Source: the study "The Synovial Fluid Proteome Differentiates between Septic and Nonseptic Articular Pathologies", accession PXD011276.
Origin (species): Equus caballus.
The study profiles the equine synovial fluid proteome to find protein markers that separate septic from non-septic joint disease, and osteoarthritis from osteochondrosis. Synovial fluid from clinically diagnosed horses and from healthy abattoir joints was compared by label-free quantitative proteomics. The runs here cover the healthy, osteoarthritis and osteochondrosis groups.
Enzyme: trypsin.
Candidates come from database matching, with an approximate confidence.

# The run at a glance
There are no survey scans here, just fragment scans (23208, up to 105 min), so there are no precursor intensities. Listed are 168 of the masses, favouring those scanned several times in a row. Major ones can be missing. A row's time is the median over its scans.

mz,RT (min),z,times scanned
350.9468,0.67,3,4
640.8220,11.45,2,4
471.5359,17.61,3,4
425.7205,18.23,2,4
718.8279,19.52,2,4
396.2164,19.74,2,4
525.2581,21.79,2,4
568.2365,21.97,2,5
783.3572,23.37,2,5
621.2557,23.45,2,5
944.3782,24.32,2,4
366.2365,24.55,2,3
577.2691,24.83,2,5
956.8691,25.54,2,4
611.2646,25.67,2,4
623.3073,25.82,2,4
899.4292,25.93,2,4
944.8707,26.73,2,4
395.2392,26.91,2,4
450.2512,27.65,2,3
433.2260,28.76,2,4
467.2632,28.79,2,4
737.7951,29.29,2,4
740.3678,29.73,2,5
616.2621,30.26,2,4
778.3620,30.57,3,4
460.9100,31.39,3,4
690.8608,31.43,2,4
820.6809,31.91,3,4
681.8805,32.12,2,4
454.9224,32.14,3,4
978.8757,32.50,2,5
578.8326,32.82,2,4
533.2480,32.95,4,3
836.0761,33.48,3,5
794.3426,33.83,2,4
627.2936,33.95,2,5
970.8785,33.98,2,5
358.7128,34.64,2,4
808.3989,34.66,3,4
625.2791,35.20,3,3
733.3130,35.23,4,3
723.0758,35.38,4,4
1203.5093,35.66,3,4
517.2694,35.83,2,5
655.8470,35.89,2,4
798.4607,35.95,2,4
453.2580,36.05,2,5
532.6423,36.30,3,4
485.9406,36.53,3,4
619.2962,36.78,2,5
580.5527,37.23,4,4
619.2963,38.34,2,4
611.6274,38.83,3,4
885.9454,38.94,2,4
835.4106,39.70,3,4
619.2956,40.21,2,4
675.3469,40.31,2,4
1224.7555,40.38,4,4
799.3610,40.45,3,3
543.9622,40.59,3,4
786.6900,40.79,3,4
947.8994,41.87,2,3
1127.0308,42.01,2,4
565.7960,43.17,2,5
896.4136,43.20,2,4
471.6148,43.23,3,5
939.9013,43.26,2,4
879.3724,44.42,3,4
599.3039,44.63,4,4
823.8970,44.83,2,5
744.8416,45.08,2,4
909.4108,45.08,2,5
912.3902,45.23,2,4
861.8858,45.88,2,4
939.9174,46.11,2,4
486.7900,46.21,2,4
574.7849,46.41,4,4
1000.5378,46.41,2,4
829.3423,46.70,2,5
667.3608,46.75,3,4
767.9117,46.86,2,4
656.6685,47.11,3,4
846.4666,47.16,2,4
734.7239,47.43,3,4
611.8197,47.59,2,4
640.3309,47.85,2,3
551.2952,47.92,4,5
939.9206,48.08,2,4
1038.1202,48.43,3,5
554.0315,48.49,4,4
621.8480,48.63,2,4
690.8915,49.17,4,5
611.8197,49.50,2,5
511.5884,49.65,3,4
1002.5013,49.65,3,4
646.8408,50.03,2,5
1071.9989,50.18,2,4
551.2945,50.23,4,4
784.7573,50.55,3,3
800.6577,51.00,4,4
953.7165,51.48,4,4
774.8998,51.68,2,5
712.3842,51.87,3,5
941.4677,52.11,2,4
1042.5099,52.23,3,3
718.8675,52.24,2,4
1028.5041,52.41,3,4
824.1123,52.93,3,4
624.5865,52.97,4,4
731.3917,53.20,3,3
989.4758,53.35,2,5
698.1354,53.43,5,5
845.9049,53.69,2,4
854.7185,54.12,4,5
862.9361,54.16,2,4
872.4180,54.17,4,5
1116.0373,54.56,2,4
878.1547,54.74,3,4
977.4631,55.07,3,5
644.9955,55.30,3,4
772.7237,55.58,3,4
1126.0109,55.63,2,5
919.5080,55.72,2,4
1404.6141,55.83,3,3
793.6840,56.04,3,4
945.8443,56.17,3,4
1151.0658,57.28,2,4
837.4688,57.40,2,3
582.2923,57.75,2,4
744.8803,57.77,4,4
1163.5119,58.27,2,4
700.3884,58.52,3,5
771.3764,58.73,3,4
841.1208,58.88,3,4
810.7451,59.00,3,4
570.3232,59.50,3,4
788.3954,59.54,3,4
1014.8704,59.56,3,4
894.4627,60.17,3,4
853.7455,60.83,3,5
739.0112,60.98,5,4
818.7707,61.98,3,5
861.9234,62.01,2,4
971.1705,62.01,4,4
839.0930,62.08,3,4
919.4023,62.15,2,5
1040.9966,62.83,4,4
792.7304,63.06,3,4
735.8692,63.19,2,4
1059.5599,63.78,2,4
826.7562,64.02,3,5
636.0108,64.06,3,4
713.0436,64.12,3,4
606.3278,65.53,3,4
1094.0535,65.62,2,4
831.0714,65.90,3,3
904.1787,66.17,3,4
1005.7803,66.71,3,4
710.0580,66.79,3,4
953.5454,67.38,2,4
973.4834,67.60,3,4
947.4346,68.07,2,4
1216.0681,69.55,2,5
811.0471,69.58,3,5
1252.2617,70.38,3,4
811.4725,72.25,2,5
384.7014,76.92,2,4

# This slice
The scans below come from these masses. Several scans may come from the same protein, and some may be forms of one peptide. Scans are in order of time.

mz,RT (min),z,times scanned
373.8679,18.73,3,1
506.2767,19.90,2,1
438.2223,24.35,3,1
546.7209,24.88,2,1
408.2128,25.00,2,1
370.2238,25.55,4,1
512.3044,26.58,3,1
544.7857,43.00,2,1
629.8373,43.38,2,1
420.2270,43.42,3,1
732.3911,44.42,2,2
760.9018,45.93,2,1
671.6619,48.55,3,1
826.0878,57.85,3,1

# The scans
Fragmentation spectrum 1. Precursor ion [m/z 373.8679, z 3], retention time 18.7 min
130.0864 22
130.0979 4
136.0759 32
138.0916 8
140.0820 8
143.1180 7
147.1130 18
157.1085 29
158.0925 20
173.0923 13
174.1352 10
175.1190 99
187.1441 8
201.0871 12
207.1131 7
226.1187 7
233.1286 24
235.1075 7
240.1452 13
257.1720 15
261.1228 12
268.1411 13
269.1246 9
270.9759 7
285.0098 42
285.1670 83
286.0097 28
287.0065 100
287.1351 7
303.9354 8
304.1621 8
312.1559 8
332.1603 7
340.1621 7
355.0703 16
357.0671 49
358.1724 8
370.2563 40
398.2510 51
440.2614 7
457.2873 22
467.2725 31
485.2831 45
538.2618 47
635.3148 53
Shortlist:
* RQLSPYAER [near certain, 99%]
What each peak is: 136.0759 [Y immonium], 157.1085 [y1-H2O], 158.0925 [y1-NH3], 173.0923 [int AE-CO], 175.1190 [y1], 201.0871 [int AE], 207.1131 [int YA-CO], 235.1075 [int YA], 257.1720 [a2], 261.1228 [y4-NH3(2+)], 268.1411 [b2-NH3], 285.1670 [b2], 287.1351 [y2-NH3], 304.1621 [y2], 332.1603 [int PYA], 358.1724 [y3-NH3], 370.2563 [a3], 398.2510 [b3], 457.2873 [a4], 467.2725 [b4-H2O], 485.2831 [b4], 538.2618 [y4], 635.3148 [y5]

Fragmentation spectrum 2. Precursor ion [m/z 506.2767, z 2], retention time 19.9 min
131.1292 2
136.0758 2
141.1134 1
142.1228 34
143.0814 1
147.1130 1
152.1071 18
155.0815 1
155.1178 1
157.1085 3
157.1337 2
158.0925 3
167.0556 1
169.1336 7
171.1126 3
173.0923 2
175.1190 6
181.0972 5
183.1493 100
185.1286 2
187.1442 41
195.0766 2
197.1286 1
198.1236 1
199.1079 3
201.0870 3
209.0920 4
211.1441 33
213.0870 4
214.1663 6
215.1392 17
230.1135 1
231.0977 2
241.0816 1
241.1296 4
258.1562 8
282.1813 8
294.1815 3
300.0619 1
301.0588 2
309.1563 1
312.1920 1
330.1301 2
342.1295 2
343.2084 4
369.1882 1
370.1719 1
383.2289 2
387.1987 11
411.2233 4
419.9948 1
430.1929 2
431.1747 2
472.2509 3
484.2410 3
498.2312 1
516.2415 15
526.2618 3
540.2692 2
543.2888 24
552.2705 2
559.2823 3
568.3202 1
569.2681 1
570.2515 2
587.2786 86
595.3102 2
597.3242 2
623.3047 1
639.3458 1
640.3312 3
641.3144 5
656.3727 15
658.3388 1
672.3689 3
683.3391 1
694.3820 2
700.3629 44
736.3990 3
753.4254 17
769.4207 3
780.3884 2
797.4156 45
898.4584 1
Shortlist:
* LTKVEELR with an aluminium ion in place of three protons (+23.958 Da); the site is not settled [toss-up, 45%]
What each peak is: 157.1085 [y1-H2O], 158.0925 [y1-NH3], 175.1190 [y1], 187.1442 [a2], 197.1286 [b2-H2O], 215.1392 [b2], 570.2515 [y4], 595.3102 [b5], 780.3884 [y6-NH3], 797.4156 [y6], 898.4584 [y7]

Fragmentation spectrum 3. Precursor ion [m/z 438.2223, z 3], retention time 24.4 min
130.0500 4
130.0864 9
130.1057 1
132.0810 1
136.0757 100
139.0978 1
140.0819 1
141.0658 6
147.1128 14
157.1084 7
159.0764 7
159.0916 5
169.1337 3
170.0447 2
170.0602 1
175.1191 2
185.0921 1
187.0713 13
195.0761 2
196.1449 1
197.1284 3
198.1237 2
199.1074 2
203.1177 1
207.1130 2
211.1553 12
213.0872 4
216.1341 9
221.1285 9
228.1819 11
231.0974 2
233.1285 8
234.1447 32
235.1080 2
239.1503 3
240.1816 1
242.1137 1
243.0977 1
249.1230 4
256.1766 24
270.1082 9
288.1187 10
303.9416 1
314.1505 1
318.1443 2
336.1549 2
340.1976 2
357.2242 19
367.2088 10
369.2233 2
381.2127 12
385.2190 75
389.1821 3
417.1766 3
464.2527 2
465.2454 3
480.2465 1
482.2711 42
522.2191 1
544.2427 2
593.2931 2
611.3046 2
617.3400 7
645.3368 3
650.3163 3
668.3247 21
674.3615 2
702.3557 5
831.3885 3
Shortlist:
* RVEPYGETFSK [near certain, 99%]
What each peak is: 130.0864 [y1-NH3], 136.0757 [Y immonium], 147.1128 [y1], 159.0764 [int GE-CO], 187.0713 [int GE], 207.1130 [int FS-CO], 213.0872 [int ET-H2O], 216.1341 [y2-H2O], 221.1285 [int TF-CO], 228.1819 [a2], 231.0974 [int ET], 233.1285 [b4-NH3(2+)], 234.1447 [y2], 235.1080 [int FS], 239.1503 [b2-NH3], 249.1230 [int TF], 256.1766 [b2], 270.1082 [int GET-H2O], 288.1187 [int GET], 318.1443 [int PYG], 336.1549 [int TFS], 357.2242 [a3], 367.2088 [b3-H2O], 381.2127 [y3], 385.2190 [b3], 464.2527 [y4-H2O], 465.2454 [b4-NH3], 482.2711 [b4], 593.2931 [y5-H2O], 611.3046 [y5], 617.3400 [a5], 645.3368 [b5], 650.3163 [y6-H2O], 668.3247 [y6], 674.3615 [a6], 702.3557 [b6]

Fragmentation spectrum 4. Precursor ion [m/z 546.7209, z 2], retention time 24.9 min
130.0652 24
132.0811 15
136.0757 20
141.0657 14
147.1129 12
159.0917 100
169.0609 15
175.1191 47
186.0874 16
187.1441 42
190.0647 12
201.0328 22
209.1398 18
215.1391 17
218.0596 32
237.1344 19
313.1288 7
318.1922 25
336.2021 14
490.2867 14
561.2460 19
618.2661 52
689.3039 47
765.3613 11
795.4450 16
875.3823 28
Shortlist:
* GC(+57.02)WAGPC(+57.02)ER [near certain, 99%]
What each peak is: 159.0917 [W immonium], 175.1191 [y1], 190.0647 [a2], 218.0596 [b2], 561.2460 [y4], 618.2661 [y5], 689.3039 [y6], 875.3823 [y7]

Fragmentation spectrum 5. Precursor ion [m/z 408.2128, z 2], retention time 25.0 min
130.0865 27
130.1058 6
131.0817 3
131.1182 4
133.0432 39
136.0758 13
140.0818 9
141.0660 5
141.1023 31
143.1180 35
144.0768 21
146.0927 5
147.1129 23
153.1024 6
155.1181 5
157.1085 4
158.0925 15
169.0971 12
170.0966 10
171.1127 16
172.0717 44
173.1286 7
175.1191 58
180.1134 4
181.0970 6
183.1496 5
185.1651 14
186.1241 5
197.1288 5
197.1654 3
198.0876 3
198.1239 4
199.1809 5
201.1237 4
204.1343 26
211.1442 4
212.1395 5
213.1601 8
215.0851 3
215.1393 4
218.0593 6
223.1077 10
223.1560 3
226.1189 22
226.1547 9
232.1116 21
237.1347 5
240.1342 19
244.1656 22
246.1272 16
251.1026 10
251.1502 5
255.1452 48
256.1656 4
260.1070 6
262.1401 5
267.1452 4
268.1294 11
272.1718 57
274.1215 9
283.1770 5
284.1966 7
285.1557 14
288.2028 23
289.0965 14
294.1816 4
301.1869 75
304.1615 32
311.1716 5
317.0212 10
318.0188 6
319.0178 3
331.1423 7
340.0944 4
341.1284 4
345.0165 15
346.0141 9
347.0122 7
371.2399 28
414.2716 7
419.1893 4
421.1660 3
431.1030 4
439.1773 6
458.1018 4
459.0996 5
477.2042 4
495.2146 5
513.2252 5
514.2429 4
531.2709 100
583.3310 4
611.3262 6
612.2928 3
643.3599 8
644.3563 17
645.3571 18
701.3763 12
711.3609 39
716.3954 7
Shortlist:
* NGLC(+57.02)VPR [near certain, 99%]
What each peak is: 133.0432 [C(cam) immonium], 144.0768 [a2], 157.1085 [y1-H2O], 158.0925 [y1-NH3], 172.0717 [b2], 175.1191 [y1], 255.1452 [y2-NH3], 267.1452 [b3-H2O], 268.1294 [b3-NH3], 272.1718 [y2], 285.1557 [b3], 331.1423 [int GLC(+57.02)], 371.2399 [y3], 514.2429 [y4-NH3], 531.2709 [y4], 644.3563 [y5], 701.3763 [y6]

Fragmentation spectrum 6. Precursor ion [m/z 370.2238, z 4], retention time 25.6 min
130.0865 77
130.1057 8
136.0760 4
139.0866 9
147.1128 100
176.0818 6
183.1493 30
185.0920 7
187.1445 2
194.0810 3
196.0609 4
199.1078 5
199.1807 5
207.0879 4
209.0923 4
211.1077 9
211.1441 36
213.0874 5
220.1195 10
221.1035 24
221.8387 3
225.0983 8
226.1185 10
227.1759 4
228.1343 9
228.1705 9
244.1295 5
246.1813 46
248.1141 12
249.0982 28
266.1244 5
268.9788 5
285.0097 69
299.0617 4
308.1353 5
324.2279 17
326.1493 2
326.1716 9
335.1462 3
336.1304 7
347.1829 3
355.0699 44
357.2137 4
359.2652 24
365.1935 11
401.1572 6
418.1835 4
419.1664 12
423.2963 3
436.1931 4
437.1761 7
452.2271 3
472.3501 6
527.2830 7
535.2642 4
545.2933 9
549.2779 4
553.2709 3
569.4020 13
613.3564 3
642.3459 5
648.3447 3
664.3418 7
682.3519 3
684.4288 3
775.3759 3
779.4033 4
Shortlist:
* VQHSTLKDPLIVK [near certain, 99%]
What each peak is: 130.0865 [y1-NH3], 147.1128 [y1], 211.1077 [b2-NH3], 228.1343 [b2], 228.1705 [y2-H2O], 246.1813 [y2], 324.2279 [int PLI], 326.1716 [int DPL], 347.1829 [b3-H2O], 357.2137 [int LKD], 359.2652 [y3], 365.1935 [b3], 423.2963 [int PLIV], 452.2271 [b4], 472.3501 [y4], 535.2642 [b5-H2O], 553.2709 [b5], 569.4020 [y5], 648.3447 [b6-H2O], 684.4288 [y6]

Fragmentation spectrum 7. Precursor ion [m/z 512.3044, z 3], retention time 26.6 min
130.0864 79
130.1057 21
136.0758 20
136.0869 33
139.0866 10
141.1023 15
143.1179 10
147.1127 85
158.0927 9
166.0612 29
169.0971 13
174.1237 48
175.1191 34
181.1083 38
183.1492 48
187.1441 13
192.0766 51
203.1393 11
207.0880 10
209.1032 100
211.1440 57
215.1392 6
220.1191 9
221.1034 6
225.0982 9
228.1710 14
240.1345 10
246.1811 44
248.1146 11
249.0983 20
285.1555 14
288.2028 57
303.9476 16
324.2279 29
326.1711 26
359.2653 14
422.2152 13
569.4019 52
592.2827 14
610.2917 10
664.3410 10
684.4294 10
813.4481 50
Relative to scan 6, this peptide measures about 57.03 Da heavier. Recurring here: scan 6's y1, y2, y3, y5 and y6. Moved by the same mass: scan 6's b2 to 285.1555, b3 to 422.2152, b5 to 610.2917.
Shortlist:
* (+57.02)-VQHSTLKDPLIVK [likely, 70%]
What each peak is: 130.0864 [y1-NH3], 147.1127 [y1], 228.1710 [y2-H2O], 246.1811 [y2], 285.1555 [b2], 324.2279 [int PLI], 326.1711 [int DPL], 359.2653 [y3], 422.2152 [b3], 569.4019 [y5], 592.2827 [b5-H2O], 610.2917 [b5], 684.4294 [y6]

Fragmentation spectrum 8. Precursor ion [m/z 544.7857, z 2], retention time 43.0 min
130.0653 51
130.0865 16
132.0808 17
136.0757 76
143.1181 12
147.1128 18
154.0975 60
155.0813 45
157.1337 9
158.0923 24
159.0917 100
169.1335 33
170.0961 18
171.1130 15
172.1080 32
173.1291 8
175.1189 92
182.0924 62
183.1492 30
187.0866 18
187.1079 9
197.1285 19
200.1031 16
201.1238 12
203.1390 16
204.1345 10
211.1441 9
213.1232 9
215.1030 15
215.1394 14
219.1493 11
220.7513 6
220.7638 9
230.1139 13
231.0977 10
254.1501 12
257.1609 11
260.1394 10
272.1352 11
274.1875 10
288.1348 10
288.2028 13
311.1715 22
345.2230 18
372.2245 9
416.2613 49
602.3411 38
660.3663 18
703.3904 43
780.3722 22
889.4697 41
Shortlist:
* QAWTWAAVR [near certain, 99%]
What each peak is: 143.1181 [int AV-CO], 158.0923 [y1-NH3], 159.0917 [W immonium], 171.1130 [int AV], 172.1080 [a2], 175.1189 [y1], 182.0924 [b2-H2O], 200.1031 [b2], 257.1609 [y2-NH3], 260.1394 [int WT-CO], 274.1875 [y2], 288.1348 [int WT], 345.2230 [y3], 416.2613 [y4], 602.3411 [y5], 703.3904 [y6], 889.4697 [y7]

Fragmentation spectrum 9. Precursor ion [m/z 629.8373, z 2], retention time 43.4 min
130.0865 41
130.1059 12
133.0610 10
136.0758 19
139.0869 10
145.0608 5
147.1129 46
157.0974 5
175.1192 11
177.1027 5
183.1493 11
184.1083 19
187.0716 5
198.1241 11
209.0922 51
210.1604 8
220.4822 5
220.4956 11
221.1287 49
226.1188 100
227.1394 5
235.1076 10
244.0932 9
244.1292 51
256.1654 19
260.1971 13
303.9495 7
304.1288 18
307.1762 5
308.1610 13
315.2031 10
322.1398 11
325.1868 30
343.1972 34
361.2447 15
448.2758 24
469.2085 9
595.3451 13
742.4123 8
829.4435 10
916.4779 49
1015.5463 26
Shortlist:
* DKVSSFFSTLK [near certain, 99%]
What each peak is: 130.0865 [y1-NH3], 147.1129 [y1], 226.1188 [b2-H2O], 235.1076 [int SF], 244.1292 [b2], 260.1971 [y2], 304.1288 [int SSF-H2O], 315.2031 [a3], 322.1398 [int SSF], 325.1868 [b3-H2O], 343.1972 [b3], 361.2447 [y3], 448.2758 [y4], 469.2085 [int SSFF], 595.3451 [y5], 742.4123 [y6], 829.4435 [y7], 916.4779 [y8], 1015.5463 [y9]

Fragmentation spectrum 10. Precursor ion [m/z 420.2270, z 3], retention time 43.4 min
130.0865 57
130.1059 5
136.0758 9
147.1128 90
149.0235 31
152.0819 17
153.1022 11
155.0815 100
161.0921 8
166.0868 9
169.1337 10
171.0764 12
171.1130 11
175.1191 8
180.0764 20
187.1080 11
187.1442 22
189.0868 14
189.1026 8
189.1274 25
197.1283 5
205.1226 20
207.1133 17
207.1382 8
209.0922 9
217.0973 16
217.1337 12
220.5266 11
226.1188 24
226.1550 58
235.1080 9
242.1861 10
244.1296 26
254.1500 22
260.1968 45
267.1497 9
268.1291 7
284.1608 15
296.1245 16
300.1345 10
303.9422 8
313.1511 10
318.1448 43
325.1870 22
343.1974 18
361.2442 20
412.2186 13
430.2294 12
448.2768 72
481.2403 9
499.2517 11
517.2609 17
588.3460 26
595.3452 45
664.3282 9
The same neutral mass as scan 9, at another charge and at about the same time. The peaks in common include scan 9's b2, b3, y1, y2, y3, y4 and y5.
Shortlist:
* DKVSSFFSTLK [near certain, 99%]
What each peak is: 130.0865 [y1-NH3], 147.1128 [y1], 161.0921 [int ST-CO], 171.0764 [int ST-H2O], 187.1080 [int VS], 189.0868 [int ST], 207.1133 [int SF-CO], 217.0973 [int SF-H2O], 226.1188 [b2-H2O], 235.1080 [int SF], 242.1861 [y2-H2O], 244.1296 [b2], 260.1968 [y2], 325.1870 [b3-H2O], 343.1974 [b3], 361.2442 [y3], 412.2186 [b4-H2O], 430.2294 [b4], 448.2768 [y4], 499.2517 [b5-H2O], 517.2609 [b5], 595.3452 [y5], 664.3282 [b6]

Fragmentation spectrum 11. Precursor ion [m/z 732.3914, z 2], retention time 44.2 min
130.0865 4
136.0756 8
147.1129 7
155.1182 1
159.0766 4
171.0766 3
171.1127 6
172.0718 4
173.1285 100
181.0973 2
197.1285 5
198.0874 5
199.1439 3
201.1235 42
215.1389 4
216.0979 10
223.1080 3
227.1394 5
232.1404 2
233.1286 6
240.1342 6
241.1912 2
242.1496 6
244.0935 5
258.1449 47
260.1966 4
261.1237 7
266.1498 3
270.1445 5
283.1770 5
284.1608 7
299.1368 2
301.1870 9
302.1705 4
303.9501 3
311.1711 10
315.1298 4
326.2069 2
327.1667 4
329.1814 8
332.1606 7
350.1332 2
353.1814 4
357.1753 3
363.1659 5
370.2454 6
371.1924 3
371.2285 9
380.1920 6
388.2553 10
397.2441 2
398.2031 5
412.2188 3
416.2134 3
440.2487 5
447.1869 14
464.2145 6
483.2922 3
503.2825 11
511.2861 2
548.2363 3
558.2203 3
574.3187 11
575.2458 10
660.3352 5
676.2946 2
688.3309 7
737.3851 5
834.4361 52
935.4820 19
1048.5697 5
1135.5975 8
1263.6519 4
Shortlist:
* SLGASLTPYADQLK [near certain, 99%]
What each peak is: 130.0865 [y1-NH3], 136.0756 [Y immonium], 147.1129 [y1], 159.0766 [int AS], 171.1127 [int LG], 173.1285 [a2], 197.1285 [int LT-H2O], 198.0874 [int GAS-H2O], 201.1235 [b2], 215.1389 [int LT], 216.0979 [int GAS], 233.1286 [int PY-CO], 240.1342 [b3-H2O], 242.1496 [int QL], 244.0935 [int DQ], 258.1449 [b3], 260.1966 [y2], 261.1237 [int PY], 284.1608 [int SLT-H2O], 301.1870 [a4], 302.1705 [int SLT], 311.1711 [b4-H2O], 315.1298 [int ADQ], 329.1814 [b4], 332.1606 [int PYA], 350.1332 [int YAD], 357.1753 [int DQL], 370.2454 [y3-H2O], 371.2285 [y3-NH3], 388.2553 [y3], 398.2031 [b5-H2O], 416.2134 [b5], 447.1869 [int PYAD], 503.2825 [y4], 511.2861 [b6-H2O], 574.3187 [y5], 575.2458 [int PYADQ], 688.3309 [int PYADQL], 737.3851 [y6], 834.4361 [y7], 935.4820 [y8], 1048.5697 [y9], 1135.5975 [y10], 1263.6519 [y12]

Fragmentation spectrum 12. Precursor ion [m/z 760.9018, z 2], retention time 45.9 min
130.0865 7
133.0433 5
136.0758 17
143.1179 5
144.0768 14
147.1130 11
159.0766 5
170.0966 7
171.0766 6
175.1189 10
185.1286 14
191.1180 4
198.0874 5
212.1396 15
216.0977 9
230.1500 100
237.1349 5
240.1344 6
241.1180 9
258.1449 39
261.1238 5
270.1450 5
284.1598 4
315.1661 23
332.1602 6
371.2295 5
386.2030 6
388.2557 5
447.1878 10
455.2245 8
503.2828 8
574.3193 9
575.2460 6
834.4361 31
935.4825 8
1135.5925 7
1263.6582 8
Compared with scan 11, the neutral mass is about 57.02 Da heavier. The peaks in common include scan 11's y1, y3, y4, y5, y7, y8, y10 and y12. Moved by the same mass: scan 11's b2 to 258.1449, b3 to 315.1661, b4 to 386.2030.
Shortlist:
* (+57.02)-SLGASLTPYADQLK [likely, 70%]
What each peak is: 130.0865 [y1-NH3], 136.0758 [Y immonium], 147.1130 [y1], 159.0766 [int AS], 198.0874 [int GAS-H2O], 216.0977 [int GAS], 230.1500 [a2], 240.1344 [b2-H2O], 258.1449 [b2], 261.1238 [int PY], 315.1661 [b3], 332.1602 [int PYA], 371.2295 [y3-NH3], 386.2030 [b4], 388.2557 [y3], 447.1878 [int PYAD], 455.2245 [b5-H2O], 503.2828 [y4], 574.3193 [y5], 575.2460 [int PYADQ], 834.4361 [y7], 935.4825 [y8], 1135.5925 [y10], 1263.6582 [y12]

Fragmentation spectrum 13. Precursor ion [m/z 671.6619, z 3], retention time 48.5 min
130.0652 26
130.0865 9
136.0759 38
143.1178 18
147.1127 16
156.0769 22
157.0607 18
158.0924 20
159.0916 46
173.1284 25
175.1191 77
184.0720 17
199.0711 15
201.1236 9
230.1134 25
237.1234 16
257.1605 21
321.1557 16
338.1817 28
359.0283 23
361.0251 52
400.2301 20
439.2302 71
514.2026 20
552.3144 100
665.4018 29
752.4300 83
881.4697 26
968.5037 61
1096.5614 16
Shortlist:
* GGSSGWGGGLTQSESIITYR [very likely, 90%]
What each peak is: 136.0759 [Y immonium], 158.0924 [y1-NH3], 159.0916 [W immonium], 173.1284 [int SI-CO], 175.1191 [y1], 184.0720 [b3-H2O], 201.1236 [int SI], 230.1134 [int TQ], 321.1557 [y2-NH3], 338.1817 [y2], 439.2302 [y3], 514.2026 [b6-H2O], 552.3144 [y4], 665.4018 [y5], 752.4300 [y6], 881.4697 [y7], 968.5037 [y8], 1096.5614 [y9]

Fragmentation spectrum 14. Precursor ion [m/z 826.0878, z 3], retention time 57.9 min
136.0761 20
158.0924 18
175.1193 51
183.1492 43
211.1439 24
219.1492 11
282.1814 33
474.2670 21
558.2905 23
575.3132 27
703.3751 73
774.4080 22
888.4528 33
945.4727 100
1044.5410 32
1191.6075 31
Shortlist:
* SSQPLAFEPSAGIFVGNAGATGLER [very likely, 90%]
What each peak is: 158.0924 [y1-NH3], 175.1193 [y1], 183.1492 [int PL-CO], 211.1439 [int PL], 282.1814 [int PLA], 474.2670 [y4], 558.2905 [y5-NH3], 575.3132 [y5], 703.3751 [y7], 774.4080 [y8], 888.4528 [y9], 945.4727 [y10], 1044.5410 [y11], 1191.6075 [y12]

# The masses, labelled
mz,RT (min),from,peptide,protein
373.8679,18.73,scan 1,RQLSPYAER,APOA4
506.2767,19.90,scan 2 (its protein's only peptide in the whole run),LTKVEELR with an aluminium ion in place of three protons (+23.958 Da) (unlocalised) (only a guess),"UHRF1, if the peptide is right (rests on one peptide)"
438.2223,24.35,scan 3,RVEPYGETFSK,APOA4
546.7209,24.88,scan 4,GC(+57.02)WAGPC(+57.02)ER,ADAMTS13
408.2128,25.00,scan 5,NGLC(+57.02)VPR,APOM
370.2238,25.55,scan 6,VQHSTLKDPLIVK,B2M
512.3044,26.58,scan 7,(+57.02)-VQHSTLKDPLIVK (uncertain),"B2M, if the peptide is right"
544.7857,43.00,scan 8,QAWTWAAVR,ADAMTS13
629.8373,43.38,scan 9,DKVSSFFSTLK,APOA4
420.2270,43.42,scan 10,DKVSSFFSTLK,APOA4
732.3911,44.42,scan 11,SLGASLTPYADQLK,APOA4
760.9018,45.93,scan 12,(+57.02)-SLGASLTPYADQLK (uncertain),"APOA4, if the peptide is right"
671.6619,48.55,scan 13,GGSSGWGGGLTQSESIITYR,C8A
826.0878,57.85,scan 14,SSQPLAFEPSAGIFVGNAGATGLER,COL15A1

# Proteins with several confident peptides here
- Scans 1, 3, 9, 10 and 11: 4 peptides of Apolipoprotein A-IV (APOA4, A0A5F5PEE6). These scans cover residues 155-163, 174-187, 306-316 and 349-359 of its 381 residues. Scan 12 may belong here too.
- Scans 4 and 8: 2 peptides of ADAM metallopeptidase with thrombospondin type 1 motif 13 (ADAMTS13, A0A9L0SAN3). These scans cover residues 820-828 and 1317-1325 of its 1610 residues.